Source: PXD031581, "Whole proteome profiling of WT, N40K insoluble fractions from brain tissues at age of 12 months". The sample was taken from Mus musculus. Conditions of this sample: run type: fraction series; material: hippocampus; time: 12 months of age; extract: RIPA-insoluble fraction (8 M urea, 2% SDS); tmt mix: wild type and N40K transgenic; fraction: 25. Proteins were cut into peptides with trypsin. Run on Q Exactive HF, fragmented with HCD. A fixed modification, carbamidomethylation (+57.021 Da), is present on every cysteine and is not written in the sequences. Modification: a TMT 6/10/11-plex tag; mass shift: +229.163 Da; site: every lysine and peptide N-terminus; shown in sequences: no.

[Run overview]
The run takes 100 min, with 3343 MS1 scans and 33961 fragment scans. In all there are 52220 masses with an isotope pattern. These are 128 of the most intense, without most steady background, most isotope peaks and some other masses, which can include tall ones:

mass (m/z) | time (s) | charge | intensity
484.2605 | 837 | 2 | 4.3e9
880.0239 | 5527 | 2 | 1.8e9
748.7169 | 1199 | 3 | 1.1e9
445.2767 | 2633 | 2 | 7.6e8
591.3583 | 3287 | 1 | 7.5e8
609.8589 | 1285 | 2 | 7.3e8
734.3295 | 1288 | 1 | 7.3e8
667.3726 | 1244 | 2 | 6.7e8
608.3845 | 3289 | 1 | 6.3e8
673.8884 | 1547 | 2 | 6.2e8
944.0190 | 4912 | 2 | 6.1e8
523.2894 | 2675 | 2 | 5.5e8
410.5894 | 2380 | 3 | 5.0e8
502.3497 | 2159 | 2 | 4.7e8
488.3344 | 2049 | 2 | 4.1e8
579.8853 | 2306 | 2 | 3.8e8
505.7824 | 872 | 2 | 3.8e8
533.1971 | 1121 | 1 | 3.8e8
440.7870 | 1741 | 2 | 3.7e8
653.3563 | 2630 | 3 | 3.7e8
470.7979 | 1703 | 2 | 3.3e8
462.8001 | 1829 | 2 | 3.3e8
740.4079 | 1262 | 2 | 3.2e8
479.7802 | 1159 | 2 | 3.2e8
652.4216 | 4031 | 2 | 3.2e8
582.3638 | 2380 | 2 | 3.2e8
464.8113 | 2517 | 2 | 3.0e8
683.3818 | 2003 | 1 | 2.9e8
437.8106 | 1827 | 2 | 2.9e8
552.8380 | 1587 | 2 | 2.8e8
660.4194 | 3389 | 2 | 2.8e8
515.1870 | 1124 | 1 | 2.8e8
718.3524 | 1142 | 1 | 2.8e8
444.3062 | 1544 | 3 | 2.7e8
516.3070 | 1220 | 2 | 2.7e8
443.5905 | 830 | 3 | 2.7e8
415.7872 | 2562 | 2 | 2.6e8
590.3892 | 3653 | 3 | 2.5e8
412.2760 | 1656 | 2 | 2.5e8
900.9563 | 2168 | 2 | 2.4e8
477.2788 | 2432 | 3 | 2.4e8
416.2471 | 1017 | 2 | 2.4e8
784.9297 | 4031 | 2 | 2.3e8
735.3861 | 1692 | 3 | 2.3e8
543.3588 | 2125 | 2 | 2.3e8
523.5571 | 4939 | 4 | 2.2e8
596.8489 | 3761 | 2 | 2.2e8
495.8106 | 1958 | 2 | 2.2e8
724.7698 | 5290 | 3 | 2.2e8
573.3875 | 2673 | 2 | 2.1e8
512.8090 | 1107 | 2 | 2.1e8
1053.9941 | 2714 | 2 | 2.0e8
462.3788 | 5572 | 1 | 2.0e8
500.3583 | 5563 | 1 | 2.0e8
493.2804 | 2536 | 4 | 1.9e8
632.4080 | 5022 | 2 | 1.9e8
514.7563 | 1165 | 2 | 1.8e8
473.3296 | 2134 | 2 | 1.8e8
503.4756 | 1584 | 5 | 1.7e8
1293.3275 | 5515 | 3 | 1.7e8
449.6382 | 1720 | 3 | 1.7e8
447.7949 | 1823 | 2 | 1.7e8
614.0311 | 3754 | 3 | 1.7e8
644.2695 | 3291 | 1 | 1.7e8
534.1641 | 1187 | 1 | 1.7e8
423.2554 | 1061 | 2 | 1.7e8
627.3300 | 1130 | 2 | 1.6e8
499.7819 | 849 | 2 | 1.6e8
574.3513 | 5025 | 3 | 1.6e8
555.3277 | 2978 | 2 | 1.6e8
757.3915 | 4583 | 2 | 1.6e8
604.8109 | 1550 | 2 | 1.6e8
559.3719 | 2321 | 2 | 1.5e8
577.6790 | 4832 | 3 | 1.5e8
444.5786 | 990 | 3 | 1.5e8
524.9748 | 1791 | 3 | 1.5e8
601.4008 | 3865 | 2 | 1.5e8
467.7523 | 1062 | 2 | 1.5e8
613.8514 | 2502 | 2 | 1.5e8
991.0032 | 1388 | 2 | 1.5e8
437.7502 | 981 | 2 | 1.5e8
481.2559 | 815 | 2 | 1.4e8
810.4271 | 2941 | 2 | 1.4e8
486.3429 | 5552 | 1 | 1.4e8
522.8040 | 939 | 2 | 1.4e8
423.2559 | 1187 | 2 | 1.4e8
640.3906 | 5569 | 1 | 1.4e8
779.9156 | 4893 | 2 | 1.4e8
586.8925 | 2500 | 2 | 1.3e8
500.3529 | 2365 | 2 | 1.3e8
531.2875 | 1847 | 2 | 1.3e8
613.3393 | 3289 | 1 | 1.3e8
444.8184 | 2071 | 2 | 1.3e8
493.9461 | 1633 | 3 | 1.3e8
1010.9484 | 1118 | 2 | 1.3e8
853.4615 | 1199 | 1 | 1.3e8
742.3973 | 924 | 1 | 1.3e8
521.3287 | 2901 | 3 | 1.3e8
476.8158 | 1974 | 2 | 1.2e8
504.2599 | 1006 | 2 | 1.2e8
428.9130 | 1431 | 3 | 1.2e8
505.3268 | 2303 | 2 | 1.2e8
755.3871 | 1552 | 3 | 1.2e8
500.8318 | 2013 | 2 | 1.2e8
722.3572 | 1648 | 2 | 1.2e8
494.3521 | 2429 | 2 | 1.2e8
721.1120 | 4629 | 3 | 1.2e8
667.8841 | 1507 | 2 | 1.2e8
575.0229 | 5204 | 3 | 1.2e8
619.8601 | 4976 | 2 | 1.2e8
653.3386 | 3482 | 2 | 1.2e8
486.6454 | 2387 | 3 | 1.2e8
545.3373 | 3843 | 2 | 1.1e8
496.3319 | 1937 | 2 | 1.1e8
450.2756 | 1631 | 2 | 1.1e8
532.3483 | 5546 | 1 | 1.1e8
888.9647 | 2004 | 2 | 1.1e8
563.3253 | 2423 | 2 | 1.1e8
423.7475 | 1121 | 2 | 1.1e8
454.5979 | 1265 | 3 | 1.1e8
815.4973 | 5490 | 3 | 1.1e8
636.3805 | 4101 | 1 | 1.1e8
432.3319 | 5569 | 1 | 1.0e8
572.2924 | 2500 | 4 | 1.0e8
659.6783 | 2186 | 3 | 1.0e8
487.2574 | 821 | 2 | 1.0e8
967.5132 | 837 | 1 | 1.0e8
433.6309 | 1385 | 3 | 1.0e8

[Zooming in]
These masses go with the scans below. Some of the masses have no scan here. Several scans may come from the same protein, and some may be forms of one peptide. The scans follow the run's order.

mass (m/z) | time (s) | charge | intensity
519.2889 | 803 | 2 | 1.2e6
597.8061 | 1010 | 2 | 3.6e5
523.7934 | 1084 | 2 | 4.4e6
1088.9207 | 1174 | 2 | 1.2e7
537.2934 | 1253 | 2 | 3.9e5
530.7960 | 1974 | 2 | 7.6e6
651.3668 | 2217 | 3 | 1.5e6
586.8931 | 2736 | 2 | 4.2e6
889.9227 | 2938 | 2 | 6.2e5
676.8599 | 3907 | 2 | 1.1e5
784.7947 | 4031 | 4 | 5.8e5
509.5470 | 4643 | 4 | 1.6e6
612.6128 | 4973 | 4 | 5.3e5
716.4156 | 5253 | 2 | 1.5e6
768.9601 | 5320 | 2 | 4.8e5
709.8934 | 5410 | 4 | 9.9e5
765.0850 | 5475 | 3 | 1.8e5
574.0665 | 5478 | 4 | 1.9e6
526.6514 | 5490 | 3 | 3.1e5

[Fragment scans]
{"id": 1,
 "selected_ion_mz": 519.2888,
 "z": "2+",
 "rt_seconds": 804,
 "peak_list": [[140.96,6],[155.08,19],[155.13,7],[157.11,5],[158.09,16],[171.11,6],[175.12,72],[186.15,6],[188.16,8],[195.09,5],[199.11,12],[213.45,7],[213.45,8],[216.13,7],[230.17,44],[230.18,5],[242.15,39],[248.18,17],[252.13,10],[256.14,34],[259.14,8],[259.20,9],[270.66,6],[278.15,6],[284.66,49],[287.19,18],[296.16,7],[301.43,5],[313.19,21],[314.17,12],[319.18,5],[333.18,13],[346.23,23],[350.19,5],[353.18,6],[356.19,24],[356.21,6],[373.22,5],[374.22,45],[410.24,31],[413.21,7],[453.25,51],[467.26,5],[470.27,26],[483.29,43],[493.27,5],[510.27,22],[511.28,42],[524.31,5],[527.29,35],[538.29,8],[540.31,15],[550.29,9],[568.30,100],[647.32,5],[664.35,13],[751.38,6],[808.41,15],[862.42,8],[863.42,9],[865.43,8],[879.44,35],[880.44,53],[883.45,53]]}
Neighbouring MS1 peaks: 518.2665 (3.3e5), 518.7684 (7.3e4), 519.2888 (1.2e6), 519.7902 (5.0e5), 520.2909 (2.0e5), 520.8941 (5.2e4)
Peaks accounted for: {"155.08": "int. GP", "157.11": "y1-H2O+", "158.09": "y1-NH3+", "171.11": "int. PT-CO", "175.12": "y1+", "195.09": "int. HG", "199.11": "int. PT", "230.17": "tag ion", "252.13": "int. GPP", "259.14": "y2-NH3+", "259.20": "a1+", "278.15": "int. PPT-H2O", "284.66": "b4++", "287.19": "b1+", "296.16": "int. PPT", "333.18": "b5++", "346.23": "a2+", "353.18": "int. GPPT", "356.19": "y3-NH3+", "356.21": "b2-H2O+", "373.22": "y3+", "374.22": "b2+", "453.25": "y4-NH3+", "470.27": "y4+", "483.29": "a3+", "493.27": "b3-H2O+", "510.27": "y5-NH3+", "511.28": "b3+", "527.29": "y5+", "540.31": "a4+", "550.29": "b4-H2O+", "568.30": "b4+", "647.32": "y6-NH3+", "664.35": "y6+", "751.38": "y7+"}
Proposed peptides: {"GSHGPPTR": 0.99}

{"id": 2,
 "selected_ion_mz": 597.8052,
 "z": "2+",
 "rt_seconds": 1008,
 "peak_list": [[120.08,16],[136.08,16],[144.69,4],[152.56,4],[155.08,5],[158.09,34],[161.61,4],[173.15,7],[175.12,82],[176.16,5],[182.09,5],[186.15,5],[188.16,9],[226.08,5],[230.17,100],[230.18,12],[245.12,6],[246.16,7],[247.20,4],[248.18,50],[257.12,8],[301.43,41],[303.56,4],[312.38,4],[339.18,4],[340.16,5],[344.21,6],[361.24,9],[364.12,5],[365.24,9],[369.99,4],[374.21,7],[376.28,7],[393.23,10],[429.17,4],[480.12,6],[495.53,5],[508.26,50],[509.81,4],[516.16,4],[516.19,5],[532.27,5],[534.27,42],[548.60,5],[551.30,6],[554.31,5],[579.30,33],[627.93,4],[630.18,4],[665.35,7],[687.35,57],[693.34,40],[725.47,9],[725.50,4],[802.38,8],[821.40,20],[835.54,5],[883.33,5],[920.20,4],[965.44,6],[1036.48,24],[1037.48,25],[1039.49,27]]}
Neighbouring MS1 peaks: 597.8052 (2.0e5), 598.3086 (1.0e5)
Peaks accounted for: {"136.08": "immonium Y", "158.09": "y1-NH3+", "175.12": "y1+", "230.17": "tag ion", "246.16": "y2+", "257.12": "int. QQ", "365.24": "a1+", "374.21": "y3+", "393.23": "b1+", "429.17": "int. DANQ", "508.26": "b2+", "551.30": "a3+", "579.30": "b3+", "665.35": "a4+", "687.35": "y6+", "693.34": "b4+", "802.38": "y7+", "821.40": "b5+"}
Proposed peptides: {"YDANQQAR": 0.99}

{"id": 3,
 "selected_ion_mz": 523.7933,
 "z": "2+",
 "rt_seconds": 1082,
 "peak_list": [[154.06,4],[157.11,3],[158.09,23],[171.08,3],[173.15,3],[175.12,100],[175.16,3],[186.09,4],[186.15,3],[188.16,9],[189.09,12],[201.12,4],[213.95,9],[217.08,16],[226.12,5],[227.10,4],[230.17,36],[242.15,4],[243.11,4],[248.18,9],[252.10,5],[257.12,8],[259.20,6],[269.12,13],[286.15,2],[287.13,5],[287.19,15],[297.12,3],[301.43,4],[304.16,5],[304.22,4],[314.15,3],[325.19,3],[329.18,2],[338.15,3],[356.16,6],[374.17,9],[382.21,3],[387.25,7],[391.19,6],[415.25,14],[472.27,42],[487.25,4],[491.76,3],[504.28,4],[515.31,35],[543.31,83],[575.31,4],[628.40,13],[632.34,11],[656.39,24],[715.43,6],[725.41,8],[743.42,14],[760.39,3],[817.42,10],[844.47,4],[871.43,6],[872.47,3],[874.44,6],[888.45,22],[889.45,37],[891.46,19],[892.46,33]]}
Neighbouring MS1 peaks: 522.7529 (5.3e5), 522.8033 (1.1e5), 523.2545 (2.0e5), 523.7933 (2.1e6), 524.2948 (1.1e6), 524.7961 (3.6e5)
Peaks accounted for: {"157.11": "y1-H2O+", "158.09": "y1-NH3+", "175.12": "y1+", "186.09": "int. QG", "189.09": "int. SE-CO", "201.12": "int. LS", "217.08": "int. SE", "230.17": "tag ion", "242.15": "int. GAL", "257.12": "int. QGA", "259.20": "a1+", "286.15": "y2-H2O+", "287.13": "y2-NH3+", "287.19": "b1+", "304.16": "y2+", "329.18": "int. GALS", "374.17": "y3-NH3+", "387.25": "a2+", "391.19": "y3+", "415.25": "b2+", "472.27": "b3+", "487.25": "y4-NH3+", "504.28": "y4+", "515.31": "a4+", "543.31": "b4+", "575.31": "y5+", "628.40": "a5+", "632.34": "y6+", "656.39": "b5+", "715.43": "a6+", "725.41": "b6-H2O+", "743.42": "b6+", "760.39": "y7+", "844.47": "a7+", "872.47": "b7+"}
Proposed peptides: {"GQGALSER": 0.99}

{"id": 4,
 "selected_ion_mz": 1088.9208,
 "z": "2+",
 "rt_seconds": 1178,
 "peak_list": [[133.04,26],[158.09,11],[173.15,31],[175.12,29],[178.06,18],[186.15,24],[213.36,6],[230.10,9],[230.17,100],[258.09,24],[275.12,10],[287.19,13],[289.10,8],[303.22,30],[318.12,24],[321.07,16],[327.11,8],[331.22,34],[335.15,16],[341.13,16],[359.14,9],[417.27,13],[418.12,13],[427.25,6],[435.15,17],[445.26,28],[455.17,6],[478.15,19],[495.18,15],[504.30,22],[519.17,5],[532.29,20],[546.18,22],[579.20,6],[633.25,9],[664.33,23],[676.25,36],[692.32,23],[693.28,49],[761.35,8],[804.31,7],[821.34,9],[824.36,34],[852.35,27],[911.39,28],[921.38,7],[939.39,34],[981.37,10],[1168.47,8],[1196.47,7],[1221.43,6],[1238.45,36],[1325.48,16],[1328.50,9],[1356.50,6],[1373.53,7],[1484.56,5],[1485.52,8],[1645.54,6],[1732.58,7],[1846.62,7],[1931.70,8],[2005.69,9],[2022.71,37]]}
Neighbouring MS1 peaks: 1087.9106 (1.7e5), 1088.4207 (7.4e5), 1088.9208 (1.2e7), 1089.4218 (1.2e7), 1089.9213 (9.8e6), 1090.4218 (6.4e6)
Peaks accounted for: {"133.04": "immonium C(cam)", "158.09": "y1-NH3+", "175.12": "y1+", "230.10": "int. PC-CO", "230.17": "tag ion", "258.09": "int. PC", "289.10": "int. CQ", "303.22": "a1+", "318.12": "y2-NH3+", "321.07": "int. CC", "331.22": "b1+", "335.15": "y2+", "341.13": "int. PTC-H2O", "359.14": "int. PTC", "417.27": "a2+", "418.12": "int. PCC", "427.25": "b2-H2O+", "445.26": "b2+", "478.15": "y3-NH3+", "495.18": "y3+", "504.30": "a3+", "519.17": "int. PTCC", "532.29": "b3+", "546.18": "int. PCCQ", "579.20": "y4-NH3+", "664.33": "a4+", "676.25": "y5-NH3+", "692.32": "b4+", "693.28": "y5+", "804.31": "y6-NH3+", "821.34": "y6+", "824.36": "a5+", "852.35": "b5+", "911.39": "a6+", "921.38": "b6-H2O+", "939.39": "b6+", "981.37": "y7+", "1168.47": "a8+", "1196.47": "b8+", "1221.43": "y9-NH3+", "1238.45": "y9+", "1325.48": "y10+", "1328.50": "a9+", "1356.50": "b9+", "1484.56": "b10+", "1485.52": "y11+", "1645.54": "y12+", "1732.58": "y13+", "1846.62": "y14+"}
Proposed peptides: {"TNSCCSPCCQPTCCR": 0.99}

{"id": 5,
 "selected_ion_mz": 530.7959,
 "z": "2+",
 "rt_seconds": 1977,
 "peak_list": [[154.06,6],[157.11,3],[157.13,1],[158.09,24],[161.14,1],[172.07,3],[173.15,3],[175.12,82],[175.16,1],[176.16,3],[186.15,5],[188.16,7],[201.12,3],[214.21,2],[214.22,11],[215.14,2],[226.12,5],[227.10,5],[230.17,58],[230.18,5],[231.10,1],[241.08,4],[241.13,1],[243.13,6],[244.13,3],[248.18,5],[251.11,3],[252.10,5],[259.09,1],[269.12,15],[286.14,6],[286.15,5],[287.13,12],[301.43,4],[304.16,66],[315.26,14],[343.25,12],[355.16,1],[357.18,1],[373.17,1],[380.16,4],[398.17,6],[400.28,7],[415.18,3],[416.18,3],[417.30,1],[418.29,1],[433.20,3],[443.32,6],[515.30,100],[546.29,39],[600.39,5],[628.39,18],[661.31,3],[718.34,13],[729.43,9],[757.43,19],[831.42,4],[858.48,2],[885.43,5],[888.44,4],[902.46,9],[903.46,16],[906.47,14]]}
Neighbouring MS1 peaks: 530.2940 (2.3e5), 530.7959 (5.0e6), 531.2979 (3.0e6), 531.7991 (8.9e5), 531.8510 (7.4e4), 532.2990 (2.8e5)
Peaks accounted for: {"157.11": "y1-H2O+", "158.09": "y1-NH3+", "175.12": "y1+", "215.14": "int. IE-CO", "230.17": "tag ion", "231.10": "int. EE-CO", "241.08": "int. EE-H2O", "243.13": "int. IE", "259.09": "int. EE", "286.14": "int. GDI", "286.15": "y2-H2O+", "287.13": "y2-NH3+", "304.16": "y2+", "315.26": "a1+", "343.25": "b1+", "400.28": "b2+", "415.18": "int. GDIE", "416.18": "y3-NH3+", "433.20": "y3+", "515.30": "b3+", "546.29": "y4+", "600.39": "a4+", "628.39": "b4+", "661.31": "y5+", "718.34": "y6+", "729.43": "a5+", "757.43": "b5+"}
Proposed peptides: {"IGDIEER": 0.99}

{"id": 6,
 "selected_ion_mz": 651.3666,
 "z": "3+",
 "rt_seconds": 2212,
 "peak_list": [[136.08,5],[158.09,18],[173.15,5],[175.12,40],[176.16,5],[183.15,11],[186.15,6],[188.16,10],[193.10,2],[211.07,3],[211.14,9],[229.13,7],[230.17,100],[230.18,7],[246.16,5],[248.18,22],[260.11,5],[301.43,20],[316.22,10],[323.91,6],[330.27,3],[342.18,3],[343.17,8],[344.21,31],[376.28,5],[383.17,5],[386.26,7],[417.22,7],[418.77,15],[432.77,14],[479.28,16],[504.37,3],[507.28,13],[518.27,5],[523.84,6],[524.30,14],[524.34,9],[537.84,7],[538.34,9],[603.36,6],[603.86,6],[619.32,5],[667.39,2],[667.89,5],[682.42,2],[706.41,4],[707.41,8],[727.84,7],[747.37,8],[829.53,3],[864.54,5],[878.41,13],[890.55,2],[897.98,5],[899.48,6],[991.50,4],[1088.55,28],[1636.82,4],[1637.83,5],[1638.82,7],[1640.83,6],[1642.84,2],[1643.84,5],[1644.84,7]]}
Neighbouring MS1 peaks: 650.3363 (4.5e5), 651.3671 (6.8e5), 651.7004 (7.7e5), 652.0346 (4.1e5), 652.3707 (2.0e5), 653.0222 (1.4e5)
Peaks accounted for: {"136.08": "immonium Y", "158.09": "y1-NH3+", "175.12": "y1+", "183.15": "int. PI-CO", "211.14": "int. PI", "229.13": "y2-NH3+", "230.17": "tag ion", "246.16": "y2+", "260.11": "int. MQ", "316.22": "a1+", "342.18": "int. PIM", "343.17": "y3-NH3+", "344.21": "b1+", "417.22": "y4+", "432.77": "b3++", "479.28": "a2+", "507.28": "b2+", "518.27": "y5+", "537.84": "b5++", "603.36": "b6++", "603.86": "b6++ M+1", "619.32": "y6+", "667.39": "b7++", "747.37": "y7+", "864.54": "b3+", "878.41": "y8+", "991.50": "y9+", "1088.55": "y10+"}
Proposed peptides: {"NYKPIMQTTGNAR": 0.99}

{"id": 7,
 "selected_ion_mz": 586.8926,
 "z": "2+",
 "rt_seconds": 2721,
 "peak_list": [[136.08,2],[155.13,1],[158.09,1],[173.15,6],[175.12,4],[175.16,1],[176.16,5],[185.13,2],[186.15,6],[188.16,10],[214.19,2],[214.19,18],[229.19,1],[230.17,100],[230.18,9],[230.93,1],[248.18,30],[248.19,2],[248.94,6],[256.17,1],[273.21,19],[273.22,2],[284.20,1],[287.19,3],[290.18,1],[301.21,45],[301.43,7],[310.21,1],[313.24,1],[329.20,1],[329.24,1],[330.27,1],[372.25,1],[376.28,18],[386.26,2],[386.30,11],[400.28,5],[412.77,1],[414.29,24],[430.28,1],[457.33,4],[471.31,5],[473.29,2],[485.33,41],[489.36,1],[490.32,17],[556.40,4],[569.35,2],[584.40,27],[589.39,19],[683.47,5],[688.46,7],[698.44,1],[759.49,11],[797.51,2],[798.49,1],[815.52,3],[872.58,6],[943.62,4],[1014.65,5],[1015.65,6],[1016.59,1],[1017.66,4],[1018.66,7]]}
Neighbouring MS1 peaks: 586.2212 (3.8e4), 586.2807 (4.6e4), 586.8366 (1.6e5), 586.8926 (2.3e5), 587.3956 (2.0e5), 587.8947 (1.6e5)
Peaks accounted for: {"185.13": "int. IA", "230.17": "tag ion", "273.21": "a1+", "284.20": "int. IAV", "301.21": "b1+", "376.28": "y1+", "386.30": "a2+", "414.29": "b2+", "457.33": "a3+", "473.29": "y2-NH3+", "485.33": "b3+", "490.32": "y2+", "556.40": "a4+", "584.40": "b4+", "589.39": "y3+", "683.47": "b5+", "688.46": "y4+", "759.49": "y5+", "797.51": "b6+", "872.58": "y6+"}
Proposed peptides: {"AIAVVNK": 0.99}

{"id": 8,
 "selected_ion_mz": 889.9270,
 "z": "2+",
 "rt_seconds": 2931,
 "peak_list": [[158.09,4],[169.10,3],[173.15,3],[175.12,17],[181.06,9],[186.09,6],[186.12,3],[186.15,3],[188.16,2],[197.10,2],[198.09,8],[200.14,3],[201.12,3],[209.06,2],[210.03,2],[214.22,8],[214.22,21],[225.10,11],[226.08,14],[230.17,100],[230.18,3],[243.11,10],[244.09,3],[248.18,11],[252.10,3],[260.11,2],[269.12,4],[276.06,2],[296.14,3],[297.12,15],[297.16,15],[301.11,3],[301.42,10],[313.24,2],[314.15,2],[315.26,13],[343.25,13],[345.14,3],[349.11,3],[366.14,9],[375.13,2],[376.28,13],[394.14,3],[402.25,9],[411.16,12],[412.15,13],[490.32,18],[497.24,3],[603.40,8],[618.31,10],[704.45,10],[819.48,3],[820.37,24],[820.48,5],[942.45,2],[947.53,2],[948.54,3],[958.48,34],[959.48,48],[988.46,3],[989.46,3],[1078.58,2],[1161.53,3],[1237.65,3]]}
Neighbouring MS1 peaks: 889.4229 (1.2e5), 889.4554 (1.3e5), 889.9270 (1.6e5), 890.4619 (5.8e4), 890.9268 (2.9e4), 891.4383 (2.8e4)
Peaks accounted for: {"158.09": "y1-NH3+", "175.12": "y1+", "230.17": "tag ion", "297.16": "int. PAQ", "315.26": "a1+", "343.25": "b1+", "375.13": "int. MEN", "402.25": "y3+", "618.31": "b3+", "820.37": "b5+", "958.48": "y8+", "959.48": "y8+ M+1", "988.46": "b7+", "989.46": "b7+ M+1"}
Proposed peptides: {"ICDSDPAQMENIR with an M+1 precursor": 0.99}

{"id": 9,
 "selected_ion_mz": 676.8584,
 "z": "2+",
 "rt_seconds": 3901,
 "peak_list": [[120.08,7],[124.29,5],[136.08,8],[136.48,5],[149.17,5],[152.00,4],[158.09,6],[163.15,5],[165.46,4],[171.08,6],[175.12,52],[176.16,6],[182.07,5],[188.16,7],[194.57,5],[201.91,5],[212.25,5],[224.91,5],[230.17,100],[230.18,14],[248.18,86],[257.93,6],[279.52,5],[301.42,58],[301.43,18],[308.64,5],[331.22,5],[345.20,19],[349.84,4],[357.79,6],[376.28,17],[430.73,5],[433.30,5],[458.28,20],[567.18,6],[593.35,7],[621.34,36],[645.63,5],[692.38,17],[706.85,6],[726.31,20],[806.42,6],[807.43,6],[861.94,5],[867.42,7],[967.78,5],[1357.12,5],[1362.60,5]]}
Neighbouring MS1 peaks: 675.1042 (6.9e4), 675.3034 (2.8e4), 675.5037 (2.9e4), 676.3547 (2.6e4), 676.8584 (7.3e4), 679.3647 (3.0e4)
Peaks accounted for: none made
Proposed peptides: unknown

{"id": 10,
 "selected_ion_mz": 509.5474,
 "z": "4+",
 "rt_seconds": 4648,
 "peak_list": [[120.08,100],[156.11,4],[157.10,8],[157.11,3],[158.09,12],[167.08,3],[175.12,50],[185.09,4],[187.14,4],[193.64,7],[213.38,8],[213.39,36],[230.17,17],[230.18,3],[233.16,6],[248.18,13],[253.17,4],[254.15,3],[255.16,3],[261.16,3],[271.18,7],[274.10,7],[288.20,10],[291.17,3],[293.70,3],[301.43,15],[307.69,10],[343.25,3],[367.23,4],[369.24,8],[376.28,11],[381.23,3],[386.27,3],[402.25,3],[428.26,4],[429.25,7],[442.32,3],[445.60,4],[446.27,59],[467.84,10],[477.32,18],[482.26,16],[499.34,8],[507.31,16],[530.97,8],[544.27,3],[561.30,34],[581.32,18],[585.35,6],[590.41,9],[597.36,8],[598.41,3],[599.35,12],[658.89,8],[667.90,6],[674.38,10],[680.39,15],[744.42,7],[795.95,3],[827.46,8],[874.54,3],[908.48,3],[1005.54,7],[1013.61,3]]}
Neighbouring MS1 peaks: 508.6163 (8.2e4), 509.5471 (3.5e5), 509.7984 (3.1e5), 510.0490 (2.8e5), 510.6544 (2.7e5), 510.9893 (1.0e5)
Peaks accounted for: {"120.08": "immonium F", "157.10": "int. PS-CO", "157.11": "y1-H2O+", "158.09": "y1-NH3+", "167.08": "int. PS-H2O", "175.12": "y1+", "185.09": "int. PS", "193.64": "b1++", "230.17": "tag ion", "233.16": "int. FL-CO", "261.16": "int. FL", "271.18": "y2-NH3+", "274.10": "int. DGT", "288.20": "y2+", "307.69": "b3++", "381.23": "b4++", "386.27": "b1+", "428.26": "y4-H2O+", "429.25": "y4-NH3+", "446.27": "y4+", "507.31": "b6-NH3++", "544.27": "y5-NH3+", "561.30": "y5+", "581.32": "y10++", "597.36": "b3-NH3+", "599.35": "b8-NH3++", "674.38": "y6+", "744.42": "b4-NH3+", "874.54": "b5+", "908.48": "y8+", "1005.54": "y9+", "1013.61": "b6-NH3+"}
Proposed peptides: {"RVEFLRPSFIDGTIR": 0.99}

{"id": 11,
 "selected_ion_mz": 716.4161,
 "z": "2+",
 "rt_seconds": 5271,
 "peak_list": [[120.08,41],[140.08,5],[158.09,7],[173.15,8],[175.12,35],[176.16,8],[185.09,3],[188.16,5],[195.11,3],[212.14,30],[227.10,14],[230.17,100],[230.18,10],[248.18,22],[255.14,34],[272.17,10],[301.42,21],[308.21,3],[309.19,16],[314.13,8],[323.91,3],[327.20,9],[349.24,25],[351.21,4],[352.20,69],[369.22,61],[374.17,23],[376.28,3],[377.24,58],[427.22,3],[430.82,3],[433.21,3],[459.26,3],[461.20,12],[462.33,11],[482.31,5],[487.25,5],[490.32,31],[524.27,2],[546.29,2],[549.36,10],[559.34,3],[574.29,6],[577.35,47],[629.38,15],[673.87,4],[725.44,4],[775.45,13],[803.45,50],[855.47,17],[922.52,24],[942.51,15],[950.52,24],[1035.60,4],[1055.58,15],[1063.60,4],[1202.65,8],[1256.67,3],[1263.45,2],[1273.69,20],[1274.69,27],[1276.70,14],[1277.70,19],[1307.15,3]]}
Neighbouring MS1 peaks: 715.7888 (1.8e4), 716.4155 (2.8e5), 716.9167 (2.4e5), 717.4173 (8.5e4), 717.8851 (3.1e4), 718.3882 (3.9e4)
Peaks accounted for: {"120.08": "immonium F", "158.09": "y1-NH3+", "175.12": "y1+", "185.09": "int. SP", "195.11": "int. PP", "227.10": "int. PE", "230.17": "tag ion", "255.14": "y2-NH3+", "272.17": "y2+", "314.13": "int. SPE", "349.24": "a1+", "351.21": "y3-H2O+", "352.20": "y3-NH3+", "369.22": "y3+", "374.17": "int. PEF", "377.24": "b1+", "427.22": "int. LSPE", "461.20": "int. SPEF", "462.33": "a2+", "482.31": "y4+", "487.25": "int. PEFI", "490.32": "b2+", "549.36": "a3+", "559.34": "b3-H2O+", "577.35": "b3+", "629.38": "y5+", "775.45": "a5+", "803.45": "b5+", "855.47": "y7+", "922.52": "a6+", "942.51": "y8+", "950.52": "b6+", "1035.60": "a7+", "1055.58": "y9+", "1063.60": "b7+"}
Proposed peptides: {"FLSPEFIPPR": 0.99}

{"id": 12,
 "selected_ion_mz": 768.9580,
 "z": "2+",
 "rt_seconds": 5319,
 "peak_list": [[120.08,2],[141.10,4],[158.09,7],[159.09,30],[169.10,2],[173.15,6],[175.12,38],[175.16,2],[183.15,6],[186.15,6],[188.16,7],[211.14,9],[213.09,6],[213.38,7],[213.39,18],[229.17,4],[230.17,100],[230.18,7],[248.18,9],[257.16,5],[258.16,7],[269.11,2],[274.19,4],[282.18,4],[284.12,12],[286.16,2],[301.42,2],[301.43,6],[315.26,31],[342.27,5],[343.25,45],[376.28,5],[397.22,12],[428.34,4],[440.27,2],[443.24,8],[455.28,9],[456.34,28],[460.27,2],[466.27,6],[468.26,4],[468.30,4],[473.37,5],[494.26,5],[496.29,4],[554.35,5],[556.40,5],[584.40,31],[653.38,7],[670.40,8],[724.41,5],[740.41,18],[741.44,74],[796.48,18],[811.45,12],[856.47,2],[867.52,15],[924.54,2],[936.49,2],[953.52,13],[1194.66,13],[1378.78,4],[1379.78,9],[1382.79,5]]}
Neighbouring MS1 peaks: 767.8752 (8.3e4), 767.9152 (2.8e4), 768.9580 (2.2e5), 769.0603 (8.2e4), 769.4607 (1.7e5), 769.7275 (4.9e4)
Peaks accounted for: {"141.10": "int. AP-CO", "158.09": "y1-NH3+", "159.09": "immonium W", "169.10": "int. AP", "175.12": "y1+", "183.15": "int. PL-CO", "211.14": "int. PL", "213.09": "int. PD", "230.17": "tag ion", "257.16": "y2-NH3+", "258.16": "int. WV-CO", "274.19": "y2+", "282.18": "int. APL", "284.12": "int. PDA", "286.16": "int. WV", "315.26": "a1+", "343.25": "b1+", "397.22": "int. PLW", "428.34": "a2+", "443.24": "y3-NH3+", "456.34": "b2+", "460.27": "y3+", "468.26": "y8-H2O++", "494.26": "int. PDAPL", "496.29": "int. PLWV", "556.40": "a3+", "584.40": "b3+", "653.38": "y5-NH3+", "670.40": "y5+", "724.41": "y6-NH3+", "741.44": "y6+", "796.48": "b5+", "856.47": "y7+", "867.52": "b6+", "936.49": "y8-NH3+", "953.52": "y8+", "1194.66": "y10+"}
Proposed peptides: {"ILQPDAPLWVR": 0.99}

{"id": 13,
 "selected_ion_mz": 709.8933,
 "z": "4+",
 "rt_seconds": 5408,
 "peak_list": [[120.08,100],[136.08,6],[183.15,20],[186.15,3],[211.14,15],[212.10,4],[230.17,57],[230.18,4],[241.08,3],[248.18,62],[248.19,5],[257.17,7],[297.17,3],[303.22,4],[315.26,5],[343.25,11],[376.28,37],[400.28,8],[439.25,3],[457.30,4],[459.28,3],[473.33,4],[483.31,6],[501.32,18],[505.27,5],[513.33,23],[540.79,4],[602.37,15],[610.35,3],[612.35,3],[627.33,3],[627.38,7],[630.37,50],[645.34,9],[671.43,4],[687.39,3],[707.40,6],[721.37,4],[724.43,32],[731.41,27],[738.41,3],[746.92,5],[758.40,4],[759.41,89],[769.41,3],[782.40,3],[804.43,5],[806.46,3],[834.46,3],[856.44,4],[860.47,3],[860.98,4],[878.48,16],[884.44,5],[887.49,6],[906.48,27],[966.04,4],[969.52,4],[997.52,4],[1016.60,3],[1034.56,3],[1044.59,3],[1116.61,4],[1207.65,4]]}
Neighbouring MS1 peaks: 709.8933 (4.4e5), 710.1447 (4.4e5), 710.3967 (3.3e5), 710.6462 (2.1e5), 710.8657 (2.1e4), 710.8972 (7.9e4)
Peaks accounted for: none made
Proposed peptides: unidentified

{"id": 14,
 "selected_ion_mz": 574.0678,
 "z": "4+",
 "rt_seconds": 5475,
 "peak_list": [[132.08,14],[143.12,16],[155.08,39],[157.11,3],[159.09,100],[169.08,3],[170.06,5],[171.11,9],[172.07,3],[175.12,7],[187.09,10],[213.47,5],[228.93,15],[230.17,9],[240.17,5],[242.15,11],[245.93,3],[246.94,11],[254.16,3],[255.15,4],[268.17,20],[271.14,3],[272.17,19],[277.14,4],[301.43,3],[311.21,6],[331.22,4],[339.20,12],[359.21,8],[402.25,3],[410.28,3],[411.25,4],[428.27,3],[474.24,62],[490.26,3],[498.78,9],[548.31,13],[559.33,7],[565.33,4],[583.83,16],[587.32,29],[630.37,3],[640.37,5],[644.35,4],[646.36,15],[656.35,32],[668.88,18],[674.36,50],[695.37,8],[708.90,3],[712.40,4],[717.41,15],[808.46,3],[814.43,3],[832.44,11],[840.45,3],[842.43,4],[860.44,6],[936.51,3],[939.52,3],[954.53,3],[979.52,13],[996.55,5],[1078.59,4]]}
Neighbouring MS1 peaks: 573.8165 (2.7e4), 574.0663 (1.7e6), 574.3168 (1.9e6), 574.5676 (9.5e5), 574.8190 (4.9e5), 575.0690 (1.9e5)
Peaks accounted for: {"143.12": "int. GL-CO", "155.08": "int. PG", "157.11": "y1-H2O+", "159.09": "immonium W", "171.11": "int. GL", "172.07": "int. GN", "175.12": "y1+", "230.17": "tag ion", "242.15": "int. GLA", "254.16": "y2-H2O+", "255.15": "y2-NH3+", "268.17": "int. PGL", "271.14": "int. VGN", "272.17": "y2+", "331.22": "a1+", "339.20": "int. PGLA", "359.21": "b1+", "411.25": "y3-NH3+", "428.27": "y3+", "474.24": "b2+", "490.26": "y8-NH3++", "498.78": "y8++", "548.31": "y9++", "559.33": "a3+", "565.33": "y4+", "583.83": "y10++", "587.32": "b3+", "640.37": "y11++", "646.36": "a4+", "656.35": "b4-H2O+", "668.88": "y12++", "674.36": "b4+", "695.37": "y5-NH3+", "708.90": "y13-NH3++", "712.40": "y5+", "717.41": "y13++", "808.46": "y6-NH3+", "832.44": "a5+", "842.43": "b5-H2O+", "860.44": "b5+", "939.52": "y7+", "979.52": "y8-NH3+", "996.55": "y8+", "1078.59": "y9-NH3+"}
Proposed peptides: {"EDLSWPGLAVGNLFHRPR": 0.99}

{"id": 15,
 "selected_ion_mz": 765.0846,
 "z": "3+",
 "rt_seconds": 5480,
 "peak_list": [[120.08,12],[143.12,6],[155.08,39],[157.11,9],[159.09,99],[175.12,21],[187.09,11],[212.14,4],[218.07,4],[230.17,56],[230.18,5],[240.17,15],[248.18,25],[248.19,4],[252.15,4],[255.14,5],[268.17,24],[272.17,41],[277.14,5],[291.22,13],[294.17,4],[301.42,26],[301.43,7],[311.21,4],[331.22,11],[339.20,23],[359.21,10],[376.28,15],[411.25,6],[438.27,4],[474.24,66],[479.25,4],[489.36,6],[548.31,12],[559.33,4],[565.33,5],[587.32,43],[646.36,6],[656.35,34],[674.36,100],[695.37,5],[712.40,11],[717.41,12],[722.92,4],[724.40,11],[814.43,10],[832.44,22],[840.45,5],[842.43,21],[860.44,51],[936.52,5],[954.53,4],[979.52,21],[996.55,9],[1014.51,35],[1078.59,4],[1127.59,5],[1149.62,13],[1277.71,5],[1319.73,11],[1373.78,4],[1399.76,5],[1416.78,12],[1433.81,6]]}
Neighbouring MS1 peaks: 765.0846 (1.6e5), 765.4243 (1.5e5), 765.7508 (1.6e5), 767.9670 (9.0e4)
Same neutral mass as scan 14, in a different charge state and at about the same time. Recurring here: scan 14's b5+, y1+, y2+, y4+, y5+, y8+, y9++ and y13++.
Peaks accounted for: {"120.08": "immonium F", "155.08": "int. PG", "157.11": "y1-H2O+", "159.09": "immonium W", "175.12": "y1+", "230.17": "tag ion", "255.14": "y2-NH3+", "268.17": "int. PGL", "272.17": "y2+", "294.17": "int. HR", "331.22": "a1+", "339.20": "int. PGLA", "359.21": "b1+", "411.25": "y3-NH3+", "438.27": "int. PGLAV", "474.24": "b2+", "548.31": "y9++", "559.33": "a3+", "565.33": "y4+", "587.32": "b3+", "646.36": "a4+", "656.35": "b4-H2O+", "674.36": "b4+", "695.37": "y5-NH3+", "712.40": "y5+", "717.41": "y13++", "832.44": "a5+", "842.43": "b5-H2O+", "860.44": "b5+", "979.52": "y8-NH3+", "996.55": "y8+", "1014.51": "b7+", "1078.59": "y9-NH3+", "1127.59": "b8+", "1149.62": "y10-NH3+", "1319.73": "y12-NH3+", "1416.78": "y13-NH3+", "1433.81": "y13+"}
Proposed peptides: {"EDLSWPGLAVGNLFHRPR": 0.99}

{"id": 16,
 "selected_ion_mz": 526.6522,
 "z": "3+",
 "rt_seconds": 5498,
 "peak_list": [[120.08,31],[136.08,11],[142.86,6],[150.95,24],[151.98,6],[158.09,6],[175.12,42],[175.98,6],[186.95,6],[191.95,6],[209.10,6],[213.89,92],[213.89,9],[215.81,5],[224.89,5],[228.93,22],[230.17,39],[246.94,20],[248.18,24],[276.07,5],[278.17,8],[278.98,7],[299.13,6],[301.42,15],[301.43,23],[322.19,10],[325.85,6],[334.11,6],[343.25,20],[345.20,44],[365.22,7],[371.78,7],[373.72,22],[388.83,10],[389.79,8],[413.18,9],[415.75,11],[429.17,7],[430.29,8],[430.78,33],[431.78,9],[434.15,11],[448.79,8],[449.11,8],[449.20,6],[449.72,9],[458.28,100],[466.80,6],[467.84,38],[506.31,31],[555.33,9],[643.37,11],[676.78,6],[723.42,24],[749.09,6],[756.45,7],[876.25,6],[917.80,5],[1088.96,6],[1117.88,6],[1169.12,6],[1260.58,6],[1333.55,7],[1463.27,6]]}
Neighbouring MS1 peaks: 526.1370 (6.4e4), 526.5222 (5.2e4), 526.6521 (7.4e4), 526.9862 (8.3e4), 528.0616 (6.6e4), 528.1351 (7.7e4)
Peaks accounted for: {"120.08": "immonium F", "158.09": "y1-NH3+", "175.12": "y1+", "230.17": "tag ion", "322.19": "y5++", "345.20": "b1+", "365.22": "int. PPAV", "430.29": "a2+", "458.28": "b2+", "506.31": "y4+", "555.33": "b3+", "643.37": "y5+", "723.42": "b5+", "756.45": "y6+"}
Proposed peptides: {"DIPPAVLHAFLR": 0.99}

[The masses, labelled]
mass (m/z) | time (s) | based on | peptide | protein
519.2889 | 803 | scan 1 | GSHGPPTR | Rph3a
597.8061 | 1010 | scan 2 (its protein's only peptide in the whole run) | YDANQQAR | Slc35e1 (rests on one peptide)
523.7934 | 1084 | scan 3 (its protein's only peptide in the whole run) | GQGALSER | Reep1 (rests on one peptide)
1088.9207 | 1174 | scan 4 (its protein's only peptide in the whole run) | TNSCCSPCCQPTCCR | Krtap9-21 (or a close relative), a contaminant (rests on one peptide)
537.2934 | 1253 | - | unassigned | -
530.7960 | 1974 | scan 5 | IGDIEER | Rph3a
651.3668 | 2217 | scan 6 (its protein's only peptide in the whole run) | NYKPIMQTTGNAR | Nceh1 (rests on one peptide)
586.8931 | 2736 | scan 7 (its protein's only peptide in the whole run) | AIAVVNK | Afdn (rests on one peptide)
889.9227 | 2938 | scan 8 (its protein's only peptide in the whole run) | ICDSDPAQMENIR with an M+1 precursor | Adgrl3 (rests on one peptide)
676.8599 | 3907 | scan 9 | unassigned | -
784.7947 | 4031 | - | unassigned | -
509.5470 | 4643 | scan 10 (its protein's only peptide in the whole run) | RVEFLRPSFIDGTIR | Nectin1 (rests on one peptide)
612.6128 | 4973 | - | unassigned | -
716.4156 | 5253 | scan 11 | FLSPEFIPPR | Mrpl19
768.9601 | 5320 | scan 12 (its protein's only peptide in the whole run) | ILQPDAPLWVR | Wdr81 (rests on one peptide)
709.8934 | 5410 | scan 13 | unassigned | -
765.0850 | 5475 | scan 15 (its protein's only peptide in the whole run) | EDLSWPGLAVGNLFHRPR | Atp6ap2 (rests on one peptide)
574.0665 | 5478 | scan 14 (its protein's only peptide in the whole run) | EDLSWPGLAVGNLFHRPR | Atp6ap2 (rests on one peptide)
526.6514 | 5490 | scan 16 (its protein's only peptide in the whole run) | DIPPAVLHAFLR | Urgcp (rests on one peptide)

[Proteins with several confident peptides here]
- Scans 1 and 5: 2 peptides of Rabphilin-3A (Rph3a, P47708). These scans cover residues 224-231 and 532-538 of its 681 residues.